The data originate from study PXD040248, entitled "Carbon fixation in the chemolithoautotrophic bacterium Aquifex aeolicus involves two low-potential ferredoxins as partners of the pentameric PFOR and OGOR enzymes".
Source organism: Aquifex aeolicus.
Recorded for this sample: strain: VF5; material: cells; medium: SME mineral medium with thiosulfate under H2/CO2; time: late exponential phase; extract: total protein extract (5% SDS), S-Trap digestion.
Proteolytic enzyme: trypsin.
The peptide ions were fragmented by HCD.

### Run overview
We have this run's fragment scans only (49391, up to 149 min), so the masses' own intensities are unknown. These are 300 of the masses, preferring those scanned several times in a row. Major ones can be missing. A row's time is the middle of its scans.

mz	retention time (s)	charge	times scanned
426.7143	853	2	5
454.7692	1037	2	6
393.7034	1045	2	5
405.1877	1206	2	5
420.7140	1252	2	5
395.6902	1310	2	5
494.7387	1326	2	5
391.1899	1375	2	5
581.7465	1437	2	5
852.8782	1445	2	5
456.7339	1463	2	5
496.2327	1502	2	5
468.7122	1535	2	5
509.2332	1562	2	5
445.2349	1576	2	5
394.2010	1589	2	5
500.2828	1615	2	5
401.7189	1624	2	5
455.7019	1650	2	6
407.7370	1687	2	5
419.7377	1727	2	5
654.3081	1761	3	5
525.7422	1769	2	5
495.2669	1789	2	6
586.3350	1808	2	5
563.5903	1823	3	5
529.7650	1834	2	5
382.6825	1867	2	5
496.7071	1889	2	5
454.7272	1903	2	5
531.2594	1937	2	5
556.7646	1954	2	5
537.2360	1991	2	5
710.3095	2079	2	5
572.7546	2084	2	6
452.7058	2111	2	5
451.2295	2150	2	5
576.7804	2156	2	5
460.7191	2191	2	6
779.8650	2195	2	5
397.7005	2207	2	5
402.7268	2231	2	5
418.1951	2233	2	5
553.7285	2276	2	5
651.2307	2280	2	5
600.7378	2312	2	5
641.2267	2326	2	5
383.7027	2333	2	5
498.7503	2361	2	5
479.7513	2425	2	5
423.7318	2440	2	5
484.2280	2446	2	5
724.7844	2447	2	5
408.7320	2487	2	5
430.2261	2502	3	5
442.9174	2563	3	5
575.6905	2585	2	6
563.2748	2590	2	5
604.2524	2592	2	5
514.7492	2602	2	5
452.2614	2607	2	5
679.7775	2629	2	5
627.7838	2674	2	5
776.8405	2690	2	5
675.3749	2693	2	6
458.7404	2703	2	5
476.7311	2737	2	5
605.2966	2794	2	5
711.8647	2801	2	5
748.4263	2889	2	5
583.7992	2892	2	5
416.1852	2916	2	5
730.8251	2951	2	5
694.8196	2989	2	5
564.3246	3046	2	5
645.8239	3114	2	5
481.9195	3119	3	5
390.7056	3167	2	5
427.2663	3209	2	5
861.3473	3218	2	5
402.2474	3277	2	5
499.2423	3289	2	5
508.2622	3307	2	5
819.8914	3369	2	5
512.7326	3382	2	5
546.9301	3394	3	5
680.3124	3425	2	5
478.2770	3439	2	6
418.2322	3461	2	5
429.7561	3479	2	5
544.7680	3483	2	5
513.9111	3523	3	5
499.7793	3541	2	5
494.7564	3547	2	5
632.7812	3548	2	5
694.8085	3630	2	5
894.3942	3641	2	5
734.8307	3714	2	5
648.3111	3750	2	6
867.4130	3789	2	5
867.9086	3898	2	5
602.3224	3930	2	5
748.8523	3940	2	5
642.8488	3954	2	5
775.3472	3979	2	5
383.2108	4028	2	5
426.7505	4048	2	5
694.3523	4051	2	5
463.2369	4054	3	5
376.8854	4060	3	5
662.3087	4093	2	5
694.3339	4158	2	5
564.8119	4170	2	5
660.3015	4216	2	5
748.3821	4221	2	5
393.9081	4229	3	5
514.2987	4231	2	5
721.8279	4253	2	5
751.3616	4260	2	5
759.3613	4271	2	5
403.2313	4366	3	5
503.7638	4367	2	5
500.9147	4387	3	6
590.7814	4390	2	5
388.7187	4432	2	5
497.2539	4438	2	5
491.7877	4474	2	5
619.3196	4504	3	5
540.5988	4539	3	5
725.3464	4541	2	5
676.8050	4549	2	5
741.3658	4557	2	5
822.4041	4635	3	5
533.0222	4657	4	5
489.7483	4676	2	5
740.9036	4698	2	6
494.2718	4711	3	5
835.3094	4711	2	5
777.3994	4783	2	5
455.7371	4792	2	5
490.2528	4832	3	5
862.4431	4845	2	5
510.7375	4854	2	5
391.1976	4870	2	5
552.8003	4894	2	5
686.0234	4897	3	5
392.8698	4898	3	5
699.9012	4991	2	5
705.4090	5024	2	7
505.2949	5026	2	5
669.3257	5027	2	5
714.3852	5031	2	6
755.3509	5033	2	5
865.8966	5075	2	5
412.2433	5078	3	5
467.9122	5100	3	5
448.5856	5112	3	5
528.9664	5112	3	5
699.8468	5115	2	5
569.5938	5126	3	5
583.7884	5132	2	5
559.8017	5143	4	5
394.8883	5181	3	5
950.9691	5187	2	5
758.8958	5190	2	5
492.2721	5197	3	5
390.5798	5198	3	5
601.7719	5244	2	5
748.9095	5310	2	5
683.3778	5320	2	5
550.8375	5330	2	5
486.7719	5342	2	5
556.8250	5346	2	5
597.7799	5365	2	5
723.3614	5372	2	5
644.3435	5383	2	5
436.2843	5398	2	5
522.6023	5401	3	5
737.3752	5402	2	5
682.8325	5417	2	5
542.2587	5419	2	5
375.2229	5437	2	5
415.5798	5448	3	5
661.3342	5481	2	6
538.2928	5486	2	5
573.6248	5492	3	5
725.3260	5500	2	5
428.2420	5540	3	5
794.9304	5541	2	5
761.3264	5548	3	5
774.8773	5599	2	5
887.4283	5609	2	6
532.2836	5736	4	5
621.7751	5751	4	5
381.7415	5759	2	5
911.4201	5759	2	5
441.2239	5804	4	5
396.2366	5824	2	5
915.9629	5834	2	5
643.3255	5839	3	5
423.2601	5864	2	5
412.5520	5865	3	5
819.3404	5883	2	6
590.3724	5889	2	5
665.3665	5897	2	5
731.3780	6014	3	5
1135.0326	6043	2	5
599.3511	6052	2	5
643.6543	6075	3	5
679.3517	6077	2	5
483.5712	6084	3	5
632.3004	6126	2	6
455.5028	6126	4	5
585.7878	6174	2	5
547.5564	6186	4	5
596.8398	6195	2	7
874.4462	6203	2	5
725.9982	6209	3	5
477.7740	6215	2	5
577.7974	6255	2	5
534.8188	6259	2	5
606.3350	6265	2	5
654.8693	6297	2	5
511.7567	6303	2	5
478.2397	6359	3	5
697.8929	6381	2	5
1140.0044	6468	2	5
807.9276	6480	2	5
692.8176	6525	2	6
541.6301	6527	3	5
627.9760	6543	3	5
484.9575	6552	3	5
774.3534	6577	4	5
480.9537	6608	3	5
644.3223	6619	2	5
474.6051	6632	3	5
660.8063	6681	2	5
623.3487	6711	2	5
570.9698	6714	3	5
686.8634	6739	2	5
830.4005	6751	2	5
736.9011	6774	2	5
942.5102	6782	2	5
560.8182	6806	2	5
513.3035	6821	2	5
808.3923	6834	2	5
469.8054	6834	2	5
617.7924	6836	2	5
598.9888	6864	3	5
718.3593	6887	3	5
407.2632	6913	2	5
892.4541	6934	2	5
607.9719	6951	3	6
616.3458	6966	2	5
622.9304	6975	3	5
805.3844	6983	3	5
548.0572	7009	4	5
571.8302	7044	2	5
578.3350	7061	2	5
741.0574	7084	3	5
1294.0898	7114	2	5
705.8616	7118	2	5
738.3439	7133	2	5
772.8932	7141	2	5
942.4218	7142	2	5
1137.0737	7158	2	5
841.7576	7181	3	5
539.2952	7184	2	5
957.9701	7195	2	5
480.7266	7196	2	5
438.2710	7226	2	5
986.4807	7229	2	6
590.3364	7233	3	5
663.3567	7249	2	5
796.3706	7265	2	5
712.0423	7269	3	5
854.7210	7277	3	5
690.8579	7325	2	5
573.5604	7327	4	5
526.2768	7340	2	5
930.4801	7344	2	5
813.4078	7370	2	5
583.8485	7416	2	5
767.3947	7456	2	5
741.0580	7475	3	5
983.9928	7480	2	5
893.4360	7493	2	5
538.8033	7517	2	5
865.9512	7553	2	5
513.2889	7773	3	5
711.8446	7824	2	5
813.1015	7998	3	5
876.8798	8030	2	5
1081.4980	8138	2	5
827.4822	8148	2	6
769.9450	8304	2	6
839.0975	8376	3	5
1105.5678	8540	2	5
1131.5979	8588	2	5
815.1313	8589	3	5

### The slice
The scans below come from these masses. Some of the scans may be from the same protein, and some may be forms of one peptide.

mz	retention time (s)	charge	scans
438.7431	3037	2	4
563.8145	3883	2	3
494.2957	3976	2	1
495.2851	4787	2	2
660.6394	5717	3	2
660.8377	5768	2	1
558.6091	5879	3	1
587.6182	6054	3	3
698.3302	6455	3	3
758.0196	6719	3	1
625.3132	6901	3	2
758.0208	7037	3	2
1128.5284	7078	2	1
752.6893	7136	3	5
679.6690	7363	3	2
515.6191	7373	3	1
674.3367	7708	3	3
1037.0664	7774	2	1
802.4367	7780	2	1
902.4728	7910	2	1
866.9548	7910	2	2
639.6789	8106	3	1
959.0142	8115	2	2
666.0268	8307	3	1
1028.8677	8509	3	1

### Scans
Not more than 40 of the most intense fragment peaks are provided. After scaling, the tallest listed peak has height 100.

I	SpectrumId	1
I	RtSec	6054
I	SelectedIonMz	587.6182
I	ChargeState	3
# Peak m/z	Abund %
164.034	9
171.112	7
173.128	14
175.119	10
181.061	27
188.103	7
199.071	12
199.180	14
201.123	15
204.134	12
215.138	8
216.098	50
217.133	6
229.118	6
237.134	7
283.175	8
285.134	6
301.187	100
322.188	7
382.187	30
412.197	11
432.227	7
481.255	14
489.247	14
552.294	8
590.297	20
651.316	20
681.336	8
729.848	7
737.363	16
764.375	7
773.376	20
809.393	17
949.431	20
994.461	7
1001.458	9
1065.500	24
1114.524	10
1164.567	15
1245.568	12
Fragment assignments:
| m/z | ion |
|---|---|
| 204.134 | y2 |
| 301.187 | y3 |
| 432.227 | y4 |
| 489.247 | y5 |
| 590.297 | y6 |
| 737.363 | y7 |
| 994.461 | y9 |
| 1065.500 | y10 |
| 1164.567 | y11 |
| 651.316 | y12(2+) |
| 773.376 | y14(2+) |
| 216.098 | b2 |
| 283.175 | y3-18 |
| 764.375 | y14-18(2+) |
| 199.071 | b2-17 |
| 188.103 | a2 |
| 171.112 | internal-VA |
| 237.134 | internal-HV |
| 285.134 | internal-FH |
| 382.187 | internal-PFH |
| 481.255 | internal-PFHV |
| 552.294 | internal-PFHVA |
| 681.336 | internal-PFHVAE |
Candidates, best first:
  SQPFHVAEQFTGMPGK (confidence 99%)

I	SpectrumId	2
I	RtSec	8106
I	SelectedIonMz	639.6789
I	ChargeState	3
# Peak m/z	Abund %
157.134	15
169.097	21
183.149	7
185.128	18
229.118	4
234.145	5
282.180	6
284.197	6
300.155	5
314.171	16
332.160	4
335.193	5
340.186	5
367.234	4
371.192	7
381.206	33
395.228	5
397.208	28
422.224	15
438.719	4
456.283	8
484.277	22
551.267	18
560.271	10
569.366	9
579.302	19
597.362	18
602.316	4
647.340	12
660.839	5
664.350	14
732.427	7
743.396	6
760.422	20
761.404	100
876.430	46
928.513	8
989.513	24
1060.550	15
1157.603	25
Fragment assignments:
| m/z | ion |
|---|---|
| 234.145 | y2 |
| 335.193 | y3 |
| 422.224 | y4 |
| 551.267 | y5 |
| 664.350 | y6 |
| 761.404 | y7 |
| 381.206 | y7(2+) |
| 876.430 | y8 |
| 438.719 | y8(2+) |
| 989.513 | y9 |
| 1060.550 | y10 |
| 1157.603 | y11 |
| 579.302 | y11(2+) |
| 660.839 | y12(2+) |
| 185.128 | b2 |
| 314.171 | b3 |
| 484.277 | b5 |
| 597.362 | b6 |
| 760.422 | b7 |
| 928.513 | b9 |
| 743.396 | y7-18 |
| 157.134 | a2 |
| 456.283 | a5 |
| 569.366 | a6 |
| 732.427 | a7 |
| 169.097 | internal-PA |
| 229.118 | internal-ID |
| 282.180 | internal-PAI |
| 284.197 | internal-LGI |
| 300.155 | internal-ELG |
| 332.160 | internal-YPA |
| 340.186 | internal-PLE |
| 371.192 | internal-AELG |
| 397.208 | internal-PAID |
Candidates, best first:
  LAELGIYPAIDPLESTSK (confidence 99%)

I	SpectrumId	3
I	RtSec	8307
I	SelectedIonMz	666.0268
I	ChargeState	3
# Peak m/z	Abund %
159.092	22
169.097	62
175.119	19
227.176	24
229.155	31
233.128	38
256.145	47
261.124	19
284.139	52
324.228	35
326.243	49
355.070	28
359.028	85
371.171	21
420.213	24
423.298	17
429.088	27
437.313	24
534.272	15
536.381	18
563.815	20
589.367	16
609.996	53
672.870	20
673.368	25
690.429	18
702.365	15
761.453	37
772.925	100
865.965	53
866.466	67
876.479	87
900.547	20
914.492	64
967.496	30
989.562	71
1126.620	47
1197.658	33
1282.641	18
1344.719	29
Fragment assignments:
| m/z | ion |
|---|---|
| 175.119 | y1 |
| 589.367 | y5 |
| 761.453 | y7 |
| 876.479 | y8 |
| 989.562 | y9 |
| 1126.620 | y10 |
| 563.815 | y10(2+) |
| 1197.658 | y11 |
| 1344.719 | y12 |
| 672.870 | y12(2+) |
| 772.925 | y14(2+) |
| 865.965 | y15(2+) |
| 914.492 | y16(2+) |
| 609.996 | y16(3+) |
| 169.097 | b2 |
| 256.145 | internal-PW-28 |
| 284.139 | internal-PW |
| 371.171 | internal-PWS |
| 534.272 | internal-WSIF |
| 702.365 | internal-PWSIFA |
| 159.092 | imm(W) |
| 673.368 | y12(2+) iso1 |
| 866.466 | y15(2+) iso1 |
Candidates, best first:
  PAPWSIFAHLDATTVLTR (confidence 99%)

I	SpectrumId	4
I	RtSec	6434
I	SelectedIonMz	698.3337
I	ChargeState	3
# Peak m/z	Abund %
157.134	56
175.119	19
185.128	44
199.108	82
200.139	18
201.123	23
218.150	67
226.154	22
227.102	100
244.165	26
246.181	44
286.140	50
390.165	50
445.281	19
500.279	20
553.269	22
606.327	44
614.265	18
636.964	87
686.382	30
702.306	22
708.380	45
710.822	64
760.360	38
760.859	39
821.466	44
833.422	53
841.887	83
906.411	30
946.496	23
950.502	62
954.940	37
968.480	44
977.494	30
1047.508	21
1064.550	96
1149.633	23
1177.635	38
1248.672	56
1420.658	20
Fragment assignments:
| m/z | ion |
|---|---|
| 246.181 | y2 |
| 968.480 | y8 |
| 553.269 | y9(2+) |
| 1420.658 | y12 |
| 710.822 | y12(2+) |
| 760.360 | y13(2+) |
| 841.887 | y14(2+) |
| 906.411 | y15(2+) |
| 954.940 | y16(2+) |
| 636.964 | y16(3+) |
| 185.128 | b2 |
| 702.306 | y12-17(2+) |
| 157.134 | a2 |
| 286.140 | internal-VGE |
| 390.165 | internal-PEY |
| 760.859 | y13(2+) iso1 |
Candidates, best first:
  LAPEYVGEEHYEVAMEVK (confidence 90%)

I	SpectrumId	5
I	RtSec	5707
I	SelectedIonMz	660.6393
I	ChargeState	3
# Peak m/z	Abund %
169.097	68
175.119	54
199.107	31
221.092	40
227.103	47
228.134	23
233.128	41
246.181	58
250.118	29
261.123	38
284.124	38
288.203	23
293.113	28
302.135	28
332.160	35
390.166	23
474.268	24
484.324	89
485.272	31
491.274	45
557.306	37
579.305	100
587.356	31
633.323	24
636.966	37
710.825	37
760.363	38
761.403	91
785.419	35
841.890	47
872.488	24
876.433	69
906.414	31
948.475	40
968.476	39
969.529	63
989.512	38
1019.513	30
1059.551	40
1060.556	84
Against scan 4, the neutral mass is about 113.08 Da lighter. Shared peaks include that scan's y2, y8, y12(2+), y13(2+), y14(2+) and y15(2+).
Fragment assignments:
| m/z | ion |
|---|---|
| 246.181 | y2 |
| 968.476 | y8 |
| 710.825 | y12(2+) |
| 760.363 | y13(2+) |
| 841.890 | y14(2+) |
| 906.414 | y15(2+) |
| 169.097 | b2 |
Candidates, best first:
  APEYVGEEHYEVAMEVK (confidence 90%)

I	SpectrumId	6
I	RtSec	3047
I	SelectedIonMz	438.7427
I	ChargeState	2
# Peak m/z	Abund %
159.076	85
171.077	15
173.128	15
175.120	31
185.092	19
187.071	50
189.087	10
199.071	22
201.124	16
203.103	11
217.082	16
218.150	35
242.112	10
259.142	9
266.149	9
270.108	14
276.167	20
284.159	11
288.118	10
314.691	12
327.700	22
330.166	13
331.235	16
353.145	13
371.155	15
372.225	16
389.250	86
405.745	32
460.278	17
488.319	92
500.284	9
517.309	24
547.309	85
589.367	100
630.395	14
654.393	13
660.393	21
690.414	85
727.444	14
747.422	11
Fragment assignments:
| m/z | ion |
|---|---|
| 175.120 | y1 |
| 276.167 | y2 |
| 389.250 | y3 |
| 488.319 | y4 |
| 589.367 | y5 |
| 690.414 | y6 |
| 187.071 | b2 |
| 288.118 | b3 |
| 259.142 | y2-17 |
| 372.225 | y3-17 |
| 270.108 | b3-18 |
| 371.155 | b4-18 |
| 159.076 | a2 |
| 173.128 | internal-TV-28 |
| 185.092 | internal-TT-18 |
| 201.124 | internal-TV |
| 203.103 | internal-TT |
Candidates, best first:
  DATTVLTR (confidence 99%)

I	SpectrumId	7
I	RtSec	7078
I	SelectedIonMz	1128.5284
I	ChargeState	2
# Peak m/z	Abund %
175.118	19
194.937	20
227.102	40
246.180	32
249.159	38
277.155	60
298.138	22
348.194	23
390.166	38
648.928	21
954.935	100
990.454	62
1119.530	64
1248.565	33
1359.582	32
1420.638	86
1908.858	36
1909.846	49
Compared with scan 4, the neutral mass is about 163.06 Da heavier. Shared peaks include that scan's y2, y12 and y16(2+). Moved by the same mass: that scan's b2 to 348.194 (b3 here).
Fragment assignments:
| m/z | ion |
|---|---|
| 246.180 | y2 |
| 1420.638 | y12 |
| 1908.858 | y16 |
| 954.935 | y16(2+) |
| 990.454 | y17(2+) |
| 277.155 | b2 |
| 348.194 | b3 |
| 249.159 | a2 |
| 1119.530 | parent-18(2+) |
| 227.102 | internal-PE |
| 298.138 | internal-APE |
| 390.166 | internal-PEY |
| 1909.846 | y16 iso1 |
Candidates, best first:
  YLAPEYVGEEHYEVAMEVK (confidence 60%)
  anything else (confidence 40%)

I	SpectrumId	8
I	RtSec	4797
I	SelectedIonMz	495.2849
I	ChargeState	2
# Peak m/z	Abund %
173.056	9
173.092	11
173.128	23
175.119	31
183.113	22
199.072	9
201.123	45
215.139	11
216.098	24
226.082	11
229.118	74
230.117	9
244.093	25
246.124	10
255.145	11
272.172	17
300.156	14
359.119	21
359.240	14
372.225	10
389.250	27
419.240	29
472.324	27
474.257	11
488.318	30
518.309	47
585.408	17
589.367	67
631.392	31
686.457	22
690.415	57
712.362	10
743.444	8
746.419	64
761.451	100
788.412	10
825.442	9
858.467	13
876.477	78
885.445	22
Against scan 6, the neutral mass is about 113.08 Da heavier. The peaks in common include that scan's y1, y3, y4, y5 and y6. Shifted by that mass: scan 6's b2 to 300.156 (b3 here).
Fragment assignments:
| m/z | ion |
|---|---|
| 175.119 | y1 |
| 389.250 | y3 |
| 488.318 | y4 |
| 589.367 | y5 |
| 690.415 | y6 |
| 761.451 | y7 |
| 876.477 | y8 |
| 229.118 | b2 |
| 300.156 | b3 |
| 372.225 | y3-17 |
| 743.444 | y7-18 |
| 858.467 | y8-18 |
| 201.123 | a2 |
| 173.092 | internal-AT |
| 215.139 | internal-LT |
Candidates, best first:
  LDATTVLTR (confidence 99%)

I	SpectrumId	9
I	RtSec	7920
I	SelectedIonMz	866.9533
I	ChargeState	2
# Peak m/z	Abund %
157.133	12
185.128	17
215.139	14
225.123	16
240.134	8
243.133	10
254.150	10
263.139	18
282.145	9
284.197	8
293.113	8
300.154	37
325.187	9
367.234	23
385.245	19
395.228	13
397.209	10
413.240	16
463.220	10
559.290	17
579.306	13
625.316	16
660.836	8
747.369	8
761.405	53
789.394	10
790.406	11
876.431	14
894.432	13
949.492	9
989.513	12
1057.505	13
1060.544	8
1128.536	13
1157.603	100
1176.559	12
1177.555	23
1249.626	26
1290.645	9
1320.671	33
Compared with scan 2, this peptide measures about 184.12 Da lighter. The peaks in common include that scan's y7, y8, y9, y10, y11, y11(2+) and y12(2+). Moved by the same mass: scan 2's b5 to 300.154 (b3 here), b6 to 413.240 (b4 here).
Fragment assignments:
| m/z | ion |
|---|---|
| 761.405 | y7 |
| 876.431 | y8 |
| 989.513 | y9 |
| 1060.544 | y10 |
| 1157.603 | y11 |
| 579.306 | y11(2+) |
| 1320.671 | y12 |
| 660.836 | y12(2+) |
| 243.133 | b2 |
| 300.154 | b3 |
| 413.240 | b4 |
| 225.123 | b2-18 |
| 282.145 | b3-18 |
| 395.228 | b4-18 |
| 215.139 | a2 |
| 385.245 | a4 |
| 157.133 | internal-AI-28 |
| 185.128 | internal-AI |
| 284.197 | internal-LGI |
| 397.209 | internal-PAID |
Candidates, best first:
  ELGIYPAIDPLESTSK (confidence 99%)

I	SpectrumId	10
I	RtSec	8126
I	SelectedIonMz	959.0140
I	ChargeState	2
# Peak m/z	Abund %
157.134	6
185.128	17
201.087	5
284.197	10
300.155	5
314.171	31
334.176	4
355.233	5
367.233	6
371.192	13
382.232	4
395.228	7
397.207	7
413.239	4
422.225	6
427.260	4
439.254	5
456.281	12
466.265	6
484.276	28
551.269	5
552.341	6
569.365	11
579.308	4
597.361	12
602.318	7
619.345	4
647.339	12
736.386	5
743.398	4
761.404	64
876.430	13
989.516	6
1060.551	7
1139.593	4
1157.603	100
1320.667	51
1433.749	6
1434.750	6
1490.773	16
The same neutral mass as scan 2, at another charge and at about the same time. Shared peaks include that scan's y4, y5, y7, y8, y9, y10, y11 and y11(2+).
Fragment assignments:
| m/z | ion |
|---|---|
| 422.225 | y4 |
| 551.269 | y5 |
| 761.404 | y7 |
| 876.430 | y8 |
| 989.516 | y9 |
| 1060.551 | y10 |
| 1157.603 | y11 |
| 579.308 | y11(2+) |
| 1320.667 | y12 |
| 1433.749 | y13 |
| 1490.773 | y14 |
| 185.128 | b2 |
| 314.171 | b3 |
| 484.276 | b5 |
| 597.361 | b6 |
| 743.398 | y7-18 |
| 1139.593 | y11-18 |
| 466.265 | b5-18 |
| 157.134 | a2 |
| 456.281 | a5 |
| 569.365 | a6 |
| 201.087 | internal-AE |
| 284.197 | internal-LGI |
| 300.155 | internal-ELG |
| 334.176 | internal-GIY |
| 371.192 | internal-AELG |
| 397.207 | internal-PAID |
| 413.239 | internal-ELGI |
| 439.254 | internal-IDPL |
| 1434.750 | y13 iso1 |
Candidates, best first:
  LAELGIYPAIDPLESTSK (confidence 99%)

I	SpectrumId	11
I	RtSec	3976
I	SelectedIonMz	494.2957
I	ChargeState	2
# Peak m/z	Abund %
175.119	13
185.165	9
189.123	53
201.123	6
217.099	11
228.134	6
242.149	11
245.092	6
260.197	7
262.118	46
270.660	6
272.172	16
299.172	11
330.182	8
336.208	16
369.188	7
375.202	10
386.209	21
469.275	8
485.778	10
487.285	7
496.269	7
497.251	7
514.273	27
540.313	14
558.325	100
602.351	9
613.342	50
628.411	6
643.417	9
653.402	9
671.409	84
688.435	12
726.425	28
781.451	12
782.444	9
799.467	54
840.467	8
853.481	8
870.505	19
Fragment assignments:
| m/z | ion |
|---|---|
| 189.123 | y2 |
| 602.351 | y6 |
| 487.285 | b5 |
| 558.325 | b6 |
| 671.409 | b7 |
| 336.208 | b7(2+) |
| 799.467 | b8 |
| 870.505 | b9 |
| 299.172 | y3-18 |
| 469.275 | b5-18 |
| 540.313 | b6-18 |
| 270.660 | b6-18(2+) |
| 653.402 | b7-18 |
| 781.451 | b8-18 |
| 782.444 | b8-17 |
| 853.481 | b9-17 |
| 643.417 | a7 |
| 485.778 | parent-17(2+) |
| 201.123 | internal-SI |
| 242.149 | internal-IQ |
Candidates, best first:
  KGSITAIQAV (confidence 99%)

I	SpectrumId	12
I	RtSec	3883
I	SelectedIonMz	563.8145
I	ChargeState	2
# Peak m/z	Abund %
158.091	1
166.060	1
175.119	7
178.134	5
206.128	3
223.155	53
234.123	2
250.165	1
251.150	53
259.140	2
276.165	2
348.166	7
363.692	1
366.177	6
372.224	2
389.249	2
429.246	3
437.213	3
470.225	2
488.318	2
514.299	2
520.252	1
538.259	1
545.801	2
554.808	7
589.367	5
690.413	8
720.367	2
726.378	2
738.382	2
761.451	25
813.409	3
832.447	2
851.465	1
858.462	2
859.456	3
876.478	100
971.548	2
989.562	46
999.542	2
Relative to scan 8, the neutral mass is about 137.06 Da heavier. The peaks in common include that scan's y1, y3, y4, y5, y6, y7 and y8. Moved by the same mass: that scan's b2 to 366.177 (b3 here), b3 to 437.213 (b4 here).
Fragment assignments:
| m/z | ion |
|---|---|
| 175.119 | y1 |
| 276.165 | y2 |
| 389.249 | y3 |
| 488.318 | y4 |
| 589.367 | y5 |
| 690.413 | y6 |
| 761.451 | y7 |
| 876.478 | y8 |
| 989.562 | y9 |
| 251.150 | b2 |
| 366.177 | b3 |
| 437.213 | b4 |
| 538.259 | b5 |
| 738.382 | b7 |
| 851.465 | b8 |
| 158.091 | y1-17 |
| 259.140 | y2-17 |
| 372.224 | y3-17 |
| 858.462 | y8-18 |
| 859.456 | y8-17 |
| 971.548 | y9-18 |
| 348.166 | b3-18 |
| 520.252 | b5-18 |
| 720.367 | b7-18 |
| 223.155 | a2 |
| 554.808 | parent-18(2+) |
Candidates, best first:
  HLDATTVLTR (confidence 99%)

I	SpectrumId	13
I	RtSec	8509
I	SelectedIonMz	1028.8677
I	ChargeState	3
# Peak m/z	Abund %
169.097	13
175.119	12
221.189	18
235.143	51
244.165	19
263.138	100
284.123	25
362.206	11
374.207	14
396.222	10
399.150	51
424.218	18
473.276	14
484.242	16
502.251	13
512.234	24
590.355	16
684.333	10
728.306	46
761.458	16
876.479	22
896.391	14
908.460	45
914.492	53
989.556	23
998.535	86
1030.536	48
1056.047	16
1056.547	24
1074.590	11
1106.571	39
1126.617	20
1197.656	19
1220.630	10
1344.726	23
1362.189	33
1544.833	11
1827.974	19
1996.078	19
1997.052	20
Compared with scan 3, the neutral mass is about 1088.52 Da heavier. Shared peaks include scan 3's y1, y7, y8, y9, y10, y11, y12 and y16(2+).
Fragment assignments:
| m/z | ion |
|---|---|
| 175.119 | y1 |
| 761.458 | y7 |
| 876.479 | y8 |
| 989.556 | y9 |
| 1126.617 | y10 |
| 1197.656 | y11 |
| 1344.726 | y12 |
| 1544.833 | y14 |
| 1827.974 | y16 |
| 914.492 | y16(2+) |
| 1996.078 | y18 |
| 998.535 | y18(2+) |
| 1056.047 | y19(2+) |
| 1106.571 | y20(2+) |
| 1220.630 | y22(2+) |
| 1362.189 | y25(2+) |
| 908.460 | y25(3+) |
| 263.138 | b2 |
| 362.206 | b3 |
| 235.143 | a2 |
| 169.097 | internal-PA |
| 284.123 | internal-PAD |
| 399.150 | internal-PADD |
| 512.234 | internal-PADDI |
| 1056.547 | y19(2+) iso1 |
Candidates, best first:
  VYVPADDITDPAPWSIFAHLDATTVLTR (confidence 90%)

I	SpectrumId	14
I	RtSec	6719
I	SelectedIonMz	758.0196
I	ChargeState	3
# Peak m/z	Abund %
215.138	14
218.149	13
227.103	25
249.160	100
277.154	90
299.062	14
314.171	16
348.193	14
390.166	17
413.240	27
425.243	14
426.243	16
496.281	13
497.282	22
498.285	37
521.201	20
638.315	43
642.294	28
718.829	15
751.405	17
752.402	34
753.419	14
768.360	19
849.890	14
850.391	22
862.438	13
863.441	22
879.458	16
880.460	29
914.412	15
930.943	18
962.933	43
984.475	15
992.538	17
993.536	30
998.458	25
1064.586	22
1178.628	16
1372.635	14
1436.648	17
Fragment assignments:
| m/z | ion |
|---|---|
| 984.475 | y8 |
| 1436.648 | y12 |
| 718.829 | y12(2+) |
| 768.360 | y13(2+) |
| 849.890 | y14(2+) |
| 914.412 | y15(2+) |
| 962.933 | y16(2+) |
| 642.294 | y16(3+) |
| 998.458 | y17(2+) |
| 277.154 | b2 |
| 348.193 | b3 |
| 1372.635 | y12-64 |
| 930.943 | y16-64(2+) |
| 249.160 | a2 |
| 390.166 | internal-PEY |
| 850.391 | y14(2+) iso1 |
Candidates, best first:
  YLAPEYVGEEHYEVAM[Oxidation]EVK (confidence 90%)
Probably mixed in: DGYNALQIGAYEAK (2+), giving y2 218.149, b5 521.201, y6 638.315, y7 751.405, y8 879.458

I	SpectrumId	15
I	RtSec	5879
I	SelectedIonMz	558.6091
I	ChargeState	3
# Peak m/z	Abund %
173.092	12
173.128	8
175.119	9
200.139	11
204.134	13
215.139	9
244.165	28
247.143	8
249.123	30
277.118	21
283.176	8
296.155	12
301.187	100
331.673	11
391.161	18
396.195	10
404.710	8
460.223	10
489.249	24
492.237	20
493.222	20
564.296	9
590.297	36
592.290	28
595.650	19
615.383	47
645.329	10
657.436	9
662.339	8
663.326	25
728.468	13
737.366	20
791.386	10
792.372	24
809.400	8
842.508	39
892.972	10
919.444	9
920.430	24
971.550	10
Compared with scan 1, the neutral mass is about 87.03 Da lighter. Shared peaks include that scan's y2, y3, y5, y6 and y7.
Fragment assignments:
| m/z | ion |
|---|---|
| 204.134 | y2 |
| 301.187 | y3 |
| 489.249 | y5 |
| 590.297 | y6 |
| 737.366 | y7 |
| 809.400 | b7 |
| 283.176 | y3-18 |
| 492.237 | b4-18 |
| 493.222 | b4-17 |
| 592.290 | b5-17 |
| 296.155 | b5-18(2+) |
| 662.339 | b6-18 |
| 663.326 | b6-17 |
| 331.673 | b6-18(2+) |
| 791.386 | b7-18 |
| 792.372 | b7-17 |
| 396.195 | b7-18(2+) |
| 919.444 | b8-18 |
| 920.430 | b8-17 |
| 460.223 | b8-18(2+) |
| 249.123 | internal-FT |
Candidates, best first:
  QPFHVAEQFTGMPGK (confidence 90%)

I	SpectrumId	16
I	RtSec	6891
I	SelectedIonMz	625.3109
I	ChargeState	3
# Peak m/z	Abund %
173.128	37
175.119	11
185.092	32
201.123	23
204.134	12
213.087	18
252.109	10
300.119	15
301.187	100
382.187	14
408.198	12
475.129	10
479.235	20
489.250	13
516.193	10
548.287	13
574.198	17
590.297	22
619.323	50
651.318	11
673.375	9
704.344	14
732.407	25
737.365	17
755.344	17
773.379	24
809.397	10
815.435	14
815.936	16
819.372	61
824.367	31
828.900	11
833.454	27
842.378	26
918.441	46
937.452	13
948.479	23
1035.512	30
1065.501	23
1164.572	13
Compared with scan 1, the neutral mass is about 113.08 Da heavier. Shared peaks include scan 1's y3, y5, y6, y7, y10, y11, y12(2+) and y14(2+).
Fragment assignments:
| m/z | ion |
|---|---|
| 204.134 | y2 |
| 301.187 | y3 |
| 489.250 | y5 |
| 590.297 | y6 |
| 737.365 | y7 |
| 1065.501 | y10 |
| 1164.572 | y11 |
| 651.318 | y12(2+) |
| 773.379 | y14(2+) |
| 201.123 | b2 |
| 828.900 | y15-17(2+) |
| 173.128 | a2 |
| 382.187 | internal-PFH |
Candidates, best first:
  LSQPFHVAEQFTGMPGK (confidence 99%)

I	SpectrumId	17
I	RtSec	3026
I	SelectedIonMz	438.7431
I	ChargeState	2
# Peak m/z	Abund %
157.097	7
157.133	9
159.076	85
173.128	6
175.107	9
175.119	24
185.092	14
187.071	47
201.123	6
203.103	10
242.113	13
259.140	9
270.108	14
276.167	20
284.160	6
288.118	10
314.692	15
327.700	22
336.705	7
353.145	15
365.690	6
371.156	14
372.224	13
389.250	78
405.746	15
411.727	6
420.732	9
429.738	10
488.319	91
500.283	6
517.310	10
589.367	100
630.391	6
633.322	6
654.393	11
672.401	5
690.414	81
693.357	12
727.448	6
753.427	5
The same precursor as scan 6 and at about the same time. The peaks in common include that scan's b2, b3, y1, y2, y3, y4, y5 and y6.
Fragment assignments:
| m/z | ion |
|---|---|
| 175.119 | y1 |
| 276.167 | y2 |
| 389.250 | y3 |
| 488.319 | y4 |
| 589.367 | y5 |
| 690.414 | y6 |
| 187.071 | b2 |
| 288.118 | b3 |
| 259.140 | y2-17 |
| 372.224 | y3-17 |
| 672.401 | y6-18 |
| 336.705 | y6-18(2+) |
| 270.108 | b3-18 |
| 371.156 | b4-18 |
| 159.076 | a2 |
| 429.738 | parent-18(2+) |
| 173.128 | internal-TV-28 |
| 175.107 | internal-TT-28 |
| 185.092 | internal-TT-18 |
| 201.123 | internal-TV |
| 203.103 | internal-TT |
Candidates, best first:
  DATTVLTR (confidence 99%)

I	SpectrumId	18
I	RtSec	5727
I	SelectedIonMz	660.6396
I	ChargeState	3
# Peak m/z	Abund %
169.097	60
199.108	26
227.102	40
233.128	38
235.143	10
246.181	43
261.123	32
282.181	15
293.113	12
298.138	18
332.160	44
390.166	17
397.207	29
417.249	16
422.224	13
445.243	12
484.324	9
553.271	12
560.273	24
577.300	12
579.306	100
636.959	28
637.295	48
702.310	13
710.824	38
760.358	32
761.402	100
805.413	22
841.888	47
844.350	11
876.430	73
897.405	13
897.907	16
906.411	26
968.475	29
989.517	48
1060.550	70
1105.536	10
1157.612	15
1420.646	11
The same precursor as scan 5 and at about the same time. Recurring here: scan 5's b2, y2, y8, y12(2+), y13(2+), y14(2+) and y15(2+).
Fragment assignments:
| m/z | ion |
|---|---|
| 246.181 | y2 |
| 577.300 | y5 |
| 805.413 | y7 |
| 968.475 | y8 |
| 1105.536 | y9 |
| 553.271 | y9(2+) |
| 1420.646 | y12 |
| 710.824 | y12(2+) |
| 760.358 | y13(2+) |
| 841.888 | y14(2+) |
| 906.411 | y15(2+) |
| 636.959 | y16(3+) |
| 169.097 | b2 |
| 298.138 | b3 |
| 560.273 | b5 |
| 702.310 | b12(2+) |
| 897.405 | y15-18(2+) |
| 390.166 | internal-PEY |
| 637.295 | y16(3+) iso1 |
| 897.907 | y15-18(2+) iso1 |
Candidates, best first:
  APEYVGEEHYEVAMEVK (confidence 99%)

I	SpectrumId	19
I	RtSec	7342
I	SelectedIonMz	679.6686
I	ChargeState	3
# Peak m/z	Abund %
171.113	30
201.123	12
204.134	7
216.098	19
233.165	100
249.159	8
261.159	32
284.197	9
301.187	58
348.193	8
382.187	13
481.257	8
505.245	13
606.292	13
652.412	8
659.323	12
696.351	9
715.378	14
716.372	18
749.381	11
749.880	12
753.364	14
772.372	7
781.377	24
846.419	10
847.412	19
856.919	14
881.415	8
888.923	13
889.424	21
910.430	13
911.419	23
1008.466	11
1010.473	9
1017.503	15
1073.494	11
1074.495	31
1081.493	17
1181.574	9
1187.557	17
Compared with scan 16, the neutral mass is about 163.07 Da heavier. Recurring here: scan 16's y2 and y3. Moved by the same mass: scan 16's y6 to 753.364 (y7 here).
Fragment assignments:
| m/z | ion |
|---|---|
| 204.134 | y2 |
| 301.187 | y3 |
| 505.245 | y5 |
| 606.292 | y6 |
| 753.364 | y7 |
| 881.415 | y8 |
| 1010.473 | y9 |
| 1081.493 | y10 |
| 659.323 | y12(2+) |
| 781.377 | y14(2+) |
| 888.923 | y16(2+) |
| 261.159 | b2 |
| 348.193 | b3 |
| 216.098 | y4-17(2+) |
| 1017.503 | y10-64 |
| 749.381 | y14-64(2+) |
| 772.372 | y14-18(2+) |
| 856.919 | y16-64(2+) |
| 233.165 | a2 |
| 171.113 | internal-VA |
| 201.123 | internal-LS |
| 382.187 | internal-PFH |
| 481.257 | internal-PFHV |
| 749.880 | y14-64(2+) iso1 |
| 889.424 | y16(2+) iso1 |
Candidates, best first:
  FLSQPFHVAEQFTGM[Oxidation]PGK (confidence 99%)

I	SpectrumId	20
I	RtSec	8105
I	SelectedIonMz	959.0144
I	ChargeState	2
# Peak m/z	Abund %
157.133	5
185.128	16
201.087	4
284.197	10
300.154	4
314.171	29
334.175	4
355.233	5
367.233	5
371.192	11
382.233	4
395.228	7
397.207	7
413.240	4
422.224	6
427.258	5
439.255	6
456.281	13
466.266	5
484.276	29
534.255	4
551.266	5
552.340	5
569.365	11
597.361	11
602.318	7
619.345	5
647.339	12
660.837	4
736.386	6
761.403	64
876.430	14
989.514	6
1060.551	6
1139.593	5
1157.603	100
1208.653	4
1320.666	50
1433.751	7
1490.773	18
The same neutral mass as scan 2, at another charge and at about the same time. Recurring here: that scan's y4, y5, y7, y8, y9, y10, y11 and y12(2+).
Fragment assignments:
| m/z | ion |
|---|---|
| 422.224 | y4 |
| 551.266 | y5 |
| 761.403 | y7 |
| 876.430 | y8 |
| 989.514 | y9 |
| 1060.551 | y10 |
| 1157.603 | y11 |
| 1320.666 | y12 |
| 660.837 | y12(2+) |
| 1433.751 | y13 |
| 1490.773 | y14 |
| 185.128 | b2 |
| 314.171 | b3 |
| 427.258 | b4 |
| 484.276 | b5 |
| 597.361 | b6 |
| 1139.593 | y11-18 |
| 466.266 | b5-18 |
| 157.133 | a2 |
| 456.281 | a5 |
| 569.365 | a6 |
| 201.087 | internal-AE |
| 284.197 | internal-LGI |
| 300.154 | internal-ELG |
| 334.175 | internal-GIY |
| 371.192 | internal-AELG |
| 397.207 | internal-PAID |
| 413.240 | internal-ELGI |
| 439.255 | internal-IDPL |
Candidates, best first:
  LAELGIYPAIDPLESTSK (confidence 99%)

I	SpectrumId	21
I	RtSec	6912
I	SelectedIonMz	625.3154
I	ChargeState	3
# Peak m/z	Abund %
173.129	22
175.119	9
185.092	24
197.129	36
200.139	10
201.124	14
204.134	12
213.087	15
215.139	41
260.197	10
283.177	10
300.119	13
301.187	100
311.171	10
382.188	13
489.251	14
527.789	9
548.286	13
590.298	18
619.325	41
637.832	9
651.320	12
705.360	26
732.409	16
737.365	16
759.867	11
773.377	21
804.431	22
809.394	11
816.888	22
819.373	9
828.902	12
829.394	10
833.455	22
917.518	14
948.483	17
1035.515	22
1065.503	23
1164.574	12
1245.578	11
The same precursor as scan 16 and at about the same time. Shared peaks include that scan's y3, y5, y6, y7, y10, y11, y12(2+) and y14(2+).
Fragment assignments:
| m/z | ion |
|---|---|
| 204.134 | y2 |
| 301.187 | y3 |
| 489.251 | y5 |
| 590.298 | y6 |
| 737.365 | y7 |
| 1065.503 | y10 |
| 1164.574 | y11 |
| 651.320 | y12(2+) |
| 773.377 | y14(2+) |
| 201.124 | b2 |
| 283.177 | y3-18 |
| 828.902 | y15-17(2+) |
| 311.171 | b3-18 |
| 173.129 | a2 |
| 382.188 | internal-PFH |
Candidates, best first:
  LSQPFHVAEQFTGMPGK (confidence 99%)

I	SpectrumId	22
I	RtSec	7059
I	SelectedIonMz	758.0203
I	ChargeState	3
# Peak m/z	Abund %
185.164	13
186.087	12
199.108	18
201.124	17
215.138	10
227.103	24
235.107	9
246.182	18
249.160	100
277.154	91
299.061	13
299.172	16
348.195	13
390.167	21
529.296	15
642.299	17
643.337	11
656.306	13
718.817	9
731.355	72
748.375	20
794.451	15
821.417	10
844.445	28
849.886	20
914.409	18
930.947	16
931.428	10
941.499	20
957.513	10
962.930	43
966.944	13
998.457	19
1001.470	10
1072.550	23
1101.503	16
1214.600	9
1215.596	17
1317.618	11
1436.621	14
Same precursor as scan 14, but 6 min later. The peaks in common include scan 14's b2, b3, y12, y12(2+), y14(2+), y15(2+), y16(2+) and y17(2+).
Fragment assignments:
| m/z | ion |
|---|---|
| 246.182 | y2 |
| 821.417 | y7 |
| 1436.621 | y12 |
| 718.817 | y12(2+) |
| 849.886 | y14(2+) |
| 914.409 | y15(2+) |
| 962.930 | y16(2+) |
| 998.457 | y17(2+) |
| 277.154 | b2 |
| 348.195 | b3 |
| 529.296 | y5-64 |
| 249.160 | a2 |
| 199.108 | internal-PE-28 |
| 227.103 | internal-PE |
| 390.167 | internal-PEY |
Candidates, best first:
  YLAPEYVGEEHYEVAM[Oxidation]EVK (confidence 90%)

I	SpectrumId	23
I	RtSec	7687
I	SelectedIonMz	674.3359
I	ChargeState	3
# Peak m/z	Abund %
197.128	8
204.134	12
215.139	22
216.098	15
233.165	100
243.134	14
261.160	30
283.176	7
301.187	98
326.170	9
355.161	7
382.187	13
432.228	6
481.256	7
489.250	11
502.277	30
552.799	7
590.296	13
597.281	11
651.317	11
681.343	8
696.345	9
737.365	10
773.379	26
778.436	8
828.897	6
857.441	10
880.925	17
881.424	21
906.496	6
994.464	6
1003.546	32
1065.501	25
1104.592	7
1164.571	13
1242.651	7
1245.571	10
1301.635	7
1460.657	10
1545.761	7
Compared with scan 19, the neutral mass is about 16.00 Da lighter. Shared peaks include that scan's b2, y2 and y3. Moved by the same mass: that scan's y5 to 489.250, y6 to 590.296, y7 to 737.365, y9 to 994.464, y10 to 1065.501.
Fragment assignments:
| m/z | ion |
|---|---|
| 204.134 | y2 |
| 301.187 | y3 |
| 432.228 | y4 |
| 489.250 | y5 |
| 590.296 | y6 |
| 737.365 | y7 |
| 994.464 | y9 |
| 1065.501 | y10 |
| 1164.571 | y11 |
| 1301.635 | y12 |
| 651.317 | y12(2+) |
| 1545.761 | y14 |
| 773.379 | y14(2+) |
| 880.925 | y16(2+) |
| 261.160 | b2 |
| 283.176 | y3-18 |
| 828.897 | y15-17(2+) |
| 233.165 | a2 |
| 216.098 | internal-SQ |
| 382.187 | internal-PFH |
| 481.256 | internal-PFHV |
| 881.424 | y16(2+) iso1 |
Candidates, best first:
  FLSQPFHVAEQFTGMPGK (confidence 99%)
Probably mixed in: ELTPQELELFK (2+), giving b2 243.134, y6 778.436, y7 906.496, y8 1003.546, y9 1104.592

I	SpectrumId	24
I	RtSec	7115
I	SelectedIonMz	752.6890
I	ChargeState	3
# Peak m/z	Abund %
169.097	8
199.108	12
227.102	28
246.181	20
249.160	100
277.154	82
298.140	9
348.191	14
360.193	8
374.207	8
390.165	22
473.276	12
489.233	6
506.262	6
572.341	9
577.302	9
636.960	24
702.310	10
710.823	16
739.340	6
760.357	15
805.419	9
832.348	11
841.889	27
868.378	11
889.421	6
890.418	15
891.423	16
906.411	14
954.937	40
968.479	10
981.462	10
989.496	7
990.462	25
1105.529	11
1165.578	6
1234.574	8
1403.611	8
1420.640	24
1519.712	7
Compared with scan 14, the neutral mass is about 15.99 Da lighter. The peaks in common include that scan's b2 and b3. Moved by the same mass, divided by the ion's charge: that scan's y8 to 968.479, y12 to 1420.640, y12(2+) to 710.823, y13(2+) to 760.357, y14(2+) to 841.889.
Fragment assignments:
| m/z | ion |
|---|---|
| 246.181 | y2 |
| 506.262 | y4 |
| 577.302 | y5 |
| 805.419 | y7 |
| 968.479 | y8 |
| 1105.529 | y9 |
| 1234.574 | y10 |
| 1420.640 | y12 |
| 710.823 | y12(2+) |
| 1519.712 | y13 |
| 760.357 | y13(2+) |
| 841.889 | y14(2+) |
| 906.411 | y15(2+) |
| 954.937 | y16(2+) |
| 636.960 | y16(3+) |
| 990.462 | y17(2+) |
| 277.154 | b2 |
| 348.191 | b3 |
| 489.233 | y4-17 |
| 1403.611 | y12-17 |
| 702.310 | y12-17(2+) |
| 249.160 | a2 |
| 169.097 | internal-AP |
| 199.108 | internal-PE-28 |
| 227.102 | internal-PE |
| 298.140 | internal-APE |
| 390.165 | internal-PEY |
Candidates, best first:
  YLAPEYVGEEHYEVAMEVK (confidence 99%)

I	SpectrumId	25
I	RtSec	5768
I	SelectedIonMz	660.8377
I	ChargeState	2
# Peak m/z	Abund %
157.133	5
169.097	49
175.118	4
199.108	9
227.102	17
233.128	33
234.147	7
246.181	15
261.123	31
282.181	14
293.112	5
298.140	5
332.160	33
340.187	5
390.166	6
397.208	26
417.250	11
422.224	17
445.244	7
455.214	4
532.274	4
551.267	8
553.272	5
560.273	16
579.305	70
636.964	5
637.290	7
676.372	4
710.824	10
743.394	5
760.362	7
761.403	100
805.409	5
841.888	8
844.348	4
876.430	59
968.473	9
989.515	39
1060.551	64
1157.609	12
Compared with scan 9, this peptide measures about 412.23 Da lighter. Recurring here: that scan's y7, y8, y9, y10, y11 and y11(2+).
Fragment assignments:
| m/z | ion |
|---|---|
| 234.147 | y2 |
| 422.224 | y4 |
| 551.267 | y5 |
| 761.403 | y7 |
| 876.430 | y8 |
| 989.515 | y9 |
| 1060.551 | y10 |
| 1157.609 | y11 |
| 579.305 | y11(2+) |
| 261.123 | b2 |
| 332.160 | b3 |
| 445.244 | b4 |
| 560.273 | b5 |
| 743.394 | y7-18 |
| 968.473 | b9-18 |
| 233.128 | a2 |
| 417.250 | a4 |
| 532.274 | a5 |
| 169.097 | internal-PA |
| 282.181 | internal-PAI |
| 340.187 | internal-PLE |
| 397.208 | internal-PAID |
| 455.214 | internal-DPLE |
Candidates, best first:
  YPAIDPLESTSK (confidence 99%)

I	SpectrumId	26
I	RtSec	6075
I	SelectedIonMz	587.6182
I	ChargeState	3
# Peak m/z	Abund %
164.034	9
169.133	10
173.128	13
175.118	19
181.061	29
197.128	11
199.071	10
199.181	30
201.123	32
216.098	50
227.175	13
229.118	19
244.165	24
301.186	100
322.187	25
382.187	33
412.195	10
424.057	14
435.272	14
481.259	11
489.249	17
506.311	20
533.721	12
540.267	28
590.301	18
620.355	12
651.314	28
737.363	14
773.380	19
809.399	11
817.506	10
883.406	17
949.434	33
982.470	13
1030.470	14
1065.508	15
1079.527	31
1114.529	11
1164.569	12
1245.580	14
The same precursor as scan 1 and at about the same time. Shared peaks include scan 1's y3, y5, y6, y7, y10, y11, y12(2+) and y14(2+).
Fragment assignments:
| m/z | ion |
|---|---|
| 301.186 | y3 |
| 489.249 | y5 |
| 590.301 | y6 |
| 737.363 | y7 |
| 1065.508 | y10 |
| 1164.569 | y11 |
| 651.314 | y12(2+) |
| 773.380 | y14(2+) |
| 216.098 | b2 |
| 199.071 | b2-17 |
| 382.187 | internal-PFH |
| 481.259 | internal-PFHV |
Candidates, best first:
  SQPFHVAEQFTGMPGK (confidence 99%)

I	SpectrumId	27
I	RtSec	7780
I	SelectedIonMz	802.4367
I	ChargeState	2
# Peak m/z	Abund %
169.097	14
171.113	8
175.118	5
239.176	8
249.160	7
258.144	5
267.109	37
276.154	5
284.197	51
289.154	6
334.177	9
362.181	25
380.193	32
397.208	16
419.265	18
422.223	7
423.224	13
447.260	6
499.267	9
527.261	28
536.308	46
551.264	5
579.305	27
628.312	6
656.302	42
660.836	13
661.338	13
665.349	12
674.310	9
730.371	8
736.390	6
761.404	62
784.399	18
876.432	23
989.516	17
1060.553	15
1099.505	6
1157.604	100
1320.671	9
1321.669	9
Relative to scan 9, this peptide measures about 129.03 Da lighter. Recurring here: scan 9's y7, y8, y9, y10, y11, y11(2+), y12 and y12(2+).
Fragment assignments:
| m/z | ion |
|---|---|
| 422.223 | y4 |
| 551.264 | y5 |
| 761.404 | y7 |
| 876.432 | y8 |
| 989.516 | y9 |
| 1060.553 | y10 |
| 1157.604 | y11 |
| 579.305 | y11(2+) |
| 1320.671 | y12 |
| 660.836 | y12(2+) |
| 171.113 | b2 |
| 284.197 | b3 |
| 447.260 | b4 |
| 419.265 | a4 |
| 169.097 | internal-PA |
| 334.177 | internal-GIY |
| 397.208 | internal-PAID |
| 661.338 | y12(2+) iso1 |
| 1321.669 | y12 iso1 |
Candidates, best first:
  LGIYPAIDPLESTSK (confidence 90%)

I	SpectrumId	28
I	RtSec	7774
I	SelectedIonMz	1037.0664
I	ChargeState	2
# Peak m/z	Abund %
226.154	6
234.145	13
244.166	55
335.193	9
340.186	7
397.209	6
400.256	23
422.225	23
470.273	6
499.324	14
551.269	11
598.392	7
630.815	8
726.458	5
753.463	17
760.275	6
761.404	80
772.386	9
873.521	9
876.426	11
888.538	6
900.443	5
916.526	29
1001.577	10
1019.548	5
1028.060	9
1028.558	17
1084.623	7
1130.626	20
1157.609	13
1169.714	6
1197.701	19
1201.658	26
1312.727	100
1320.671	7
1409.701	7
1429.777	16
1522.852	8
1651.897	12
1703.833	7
Against scan 2, this peptide measures about 156.10 Da heavier. Recurring here: scan 2's y2, y3, y4, y5, y7, y8 and y11. Shifted by that mass: that scan's b3 to 470.273 (b4 here), b6 to 753.463 (b7 here), b7 to 916.526 (b8 here), b9 to 1084.623 (b10 here).
Fragment assignments:
| m/z | ion |
|---|---|
| 234.145 | y2 |
| 335.193 | y3 |
| 422.225 | y4 |
| 551.269 | y5 |
| 761.404 | y7 |
| 876.426 | y8 |
| 1157.609 | y11 |
| 1320.671 | y12 |
| 470.273 | b4 |
| 753.463 | b7 |
| 916.526 | b8 |
| 1084.623 | b10 |
| 1197.701 | b11 |
| 1312.727 | b12 |
| 1522.852 | b14 |
| 1651.897 | b15 |
| 1028.060 | parent-18(2+) |
| 1028.558 | parent-17(2+) |
| 340.186 | internal-PLE |
| 397.209 | internal-PAID |
Candidates, best first:
  RLAELGIYPAIDPLESTSK (confidence 99%)

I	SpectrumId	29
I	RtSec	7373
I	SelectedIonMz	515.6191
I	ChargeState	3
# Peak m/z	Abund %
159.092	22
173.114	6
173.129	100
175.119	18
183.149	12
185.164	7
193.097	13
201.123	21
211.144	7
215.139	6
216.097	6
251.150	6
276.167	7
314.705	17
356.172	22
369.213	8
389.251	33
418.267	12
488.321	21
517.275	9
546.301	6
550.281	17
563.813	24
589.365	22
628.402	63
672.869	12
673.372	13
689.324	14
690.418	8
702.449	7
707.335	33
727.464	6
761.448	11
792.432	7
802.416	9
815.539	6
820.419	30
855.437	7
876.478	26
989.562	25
Compared with scan 12, this peptide measures about 418.22 Da heavier. The peaks in common include scan 12's y2, y3, y4, y5, y6, y7, y8 and y9. Shifted by that mass: scan 12's b4 to 855.437 (b8 here).
Fragment assignments:
| m/z | ion |
|---|---|
| 175.119 | y1 |
| 276.167 | y2 |
| 389.251 | y3 |
| 488.321 | y4 |
| 589.365 | y5 |
| 690.418 | y6 |
| 761.448 | y7 |
| 876.478 | y8 |
| 989.562 | y9 |
| 563.813 | y10(2+) |
| 672.869 | y12(2+) |
| 201.123 | b2 |
| 855.437 | b8 |
| 173.129 | a2 |
| 215.139 | internal-LT |
| 251.150 | internal-HL |
| 356.172 | internal-FAH |
| 673.372 | y12(2+) iso1 |
Candidates, best first:
  SIFAHLDATTVLTR (confidence 99%)

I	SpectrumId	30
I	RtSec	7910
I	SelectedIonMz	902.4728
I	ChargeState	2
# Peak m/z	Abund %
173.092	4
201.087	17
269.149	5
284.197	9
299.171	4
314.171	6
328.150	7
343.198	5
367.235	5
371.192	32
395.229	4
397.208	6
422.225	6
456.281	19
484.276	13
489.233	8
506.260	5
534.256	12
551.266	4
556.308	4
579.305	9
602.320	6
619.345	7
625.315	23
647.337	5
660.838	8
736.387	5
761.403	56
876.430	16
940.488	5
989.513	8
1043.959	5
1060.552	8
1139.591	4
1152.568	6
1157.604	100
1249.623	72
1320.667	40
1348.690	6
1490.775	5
Against scan 9, the neutral mass is about 71.04 Da heavier. Shared peaks include scan 9's y7, y8, y9, y10, y11, y11(2+), y12 and y12(2+). Shifted by that mass: scan 9's b2 to 314.171 (b3 here), b3 to 371.192 (b4 here), b4 to 484.276 (b5 here).
Fragment assignments:
| m/z | ion |
|---|---|
| 422.225 | y4 |
| 551.266 | y5 |
| 761.403 | y7 |
| 876.430 | y8 |
| 989.513 | y9 |
| 1060.552 | y10 |
| 1157.604 | y11 |
| 579.305 | y11(2+) |
| 1320.667 | y12 |
| 660.838 | y12(2+) |
| 1490.775 | y14 |
| 201.087 | b2 |
| 314.171 | b3 |
| 371.192 | b4 |
| 484.276 | b5 |
| 647.337 | b6 |
| 1139.591 | y11-18 |
| 173.092 | a2 |
| 343.198 | a4 |
| 456.281 | a5 |
| 619.345 | a6 |
| 284.197 | internal-LGI |
| 397.208 | internal-PAID |
Candidates, best first:
  AELGIYPAIDPLESTSK (confidence 99%)

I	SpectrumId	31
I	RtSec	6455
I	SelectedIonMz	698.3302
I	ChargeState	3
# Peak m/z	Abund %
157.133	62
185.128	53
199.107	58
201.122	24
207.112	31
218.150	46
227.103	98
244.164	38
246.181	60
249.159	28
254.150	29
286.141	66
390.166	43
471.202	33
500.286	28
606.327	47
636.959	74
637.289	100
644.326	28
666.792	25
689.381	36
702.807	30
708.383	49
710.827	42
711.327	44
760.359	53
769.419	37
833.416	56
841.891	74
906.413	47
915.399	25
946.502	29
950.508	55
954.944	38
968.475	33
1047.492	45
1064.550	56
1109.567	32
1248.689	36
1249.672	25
Same precursor as scan 4 and at about the same time. Shared peaks include that scan's y2, y8, y12(2+), y13(2+), y14(2+), y15(2+), y16(2+) and y16(3+).
Fragment assignments:
| m/z | ion |
|---|---|
| 246.181 | y2 |
| 968.475 | y8 |
| 710.827 | y12(2+) |
| 760.359 | y13(2+) |
| 841.891 | y14(2+) |
| 906.413 | y15(2+) |
| 954.944 | y16(2+) |
| 636.959 | y16(3+) |
| 185.128 | b2 |
| 915.399 | b16-18(2+) |
| 157.133 | a2 |
| 286.141 | internal-VGE |
| 390.166 | internal-PEY |
| 637.289 | y16(3+) iso1 |
| 711.327 | y12(2+) iso1 |
Candidates, best first:
  LAPEYVGEEHYEVAMEVK (confidence 90%)

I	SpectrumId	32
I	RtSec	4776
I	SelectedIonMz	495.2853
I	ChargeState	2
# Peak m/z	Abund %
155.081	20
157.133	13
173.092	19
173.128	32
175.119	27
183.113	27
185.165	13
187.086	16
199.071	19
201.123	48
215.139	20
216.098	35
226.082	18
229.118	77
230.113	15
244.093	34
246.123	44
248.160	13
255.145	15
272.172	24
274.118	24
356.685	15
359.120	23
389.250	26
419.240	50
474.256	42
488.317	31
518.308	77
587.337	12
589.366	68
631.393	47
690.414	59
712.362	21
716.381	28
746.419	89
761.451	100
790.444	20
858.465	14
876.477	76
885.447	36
Same precursor as scan 8 and at about the same time. The peaks in common include that scan's b2, y1, y3, y4, y5, y6, y7 and y8.
Fragment assignments:
| m/z | ion |
|---|---|
| 175.119 | y1 |
| 389.250 | y3 |
| 488.317 | y4 |
| 589.366 | y5 |
| 690.414 | y6 |
| 761.451 | y7 |
| 876.477 | y8 |
| 229.118 | b2 |
| 858.465 | y8-18 |
| 201.123 | a2 |
Candidates, best first:
  LDATTVLTR (confidence 99%)

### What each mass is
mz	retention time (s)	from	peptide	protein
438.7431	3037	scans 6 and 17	DATTVLTR	atpD
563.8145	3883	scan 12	HLDATTVLTR	atpD
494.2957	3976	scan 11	KGSITAIQAV	atpD
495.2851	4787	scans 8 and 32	LDATTVLTR	atpD
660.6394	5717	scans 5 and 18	APEYVGEEHYEVAMEVK	atpD
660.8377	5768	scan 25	YPAIDPLESTSK	atpD
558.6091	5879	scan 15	QPFHVAEQFTGMPGK	atpD
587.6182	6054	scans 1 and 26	SQPFHVAEQFTGMPGK	atpD
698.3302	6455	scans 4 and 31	LAPEYVGEEHYEVAMEVK	atpD
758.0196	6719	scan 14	YLAPEYVGEEHYEVAM[Oxidation]EVK	atpD
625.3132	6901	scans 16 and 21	LSQPFHVAEQFTGMPGK	atpD
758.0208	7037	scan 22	YLAPEYVGEEHYEVAM[Oxidation]EVK	atpD
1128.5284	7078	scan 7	YLAPEYVGEEHYEVAMEVK (uncertain)	atpD, if the peptide is right
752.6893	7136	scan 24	YLAPEYVGEEHYEVAMEVK	atpD
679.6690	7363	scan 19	FLSQPFHVAEQFTGM[Oxidation]PGK	atpD
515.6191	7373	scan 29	SIFAHLDATTVLTR	atpD
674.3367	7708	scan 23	FLSQPFHVAEQFTGMPGK	atpD
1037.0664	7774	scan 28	RLAELGIYPAIDPLESTSK	atpD
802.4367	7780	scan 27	LGIYPAIDPLESTSK	atpD
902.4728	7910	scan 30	AELGIYPAIDPLESTSK	atpD
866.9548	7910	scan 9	ELGIYPAIDPLESTSK	atpD
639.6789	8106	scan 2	LAELGIYPAIDPLESTSK	atpD
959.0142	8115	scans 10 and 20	LAELGIYPAIDPLESTSK	atpD
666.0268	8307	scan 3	PAPWSIFAHLDATTVLTR	atpD
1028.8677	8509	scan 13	VYVPADDITDPAPWSIFAHLDATTVLTR	atpD

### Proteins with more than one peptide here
- Scans 1, 2, 3, 4, 5, 6, 8, 9, 10, 11, 12, 13, 14, 15, 16, 17, 18, 19, 20, 21, 22, 23, 24, 25, 26, 27, 28, 29, 30, 31 and 32: 20 peptides of ATP synthase subunit beta (atpD, O67828). These scans cover residues 302-376 and 414-431 of its 478 residues. Scan 7 may belong here too.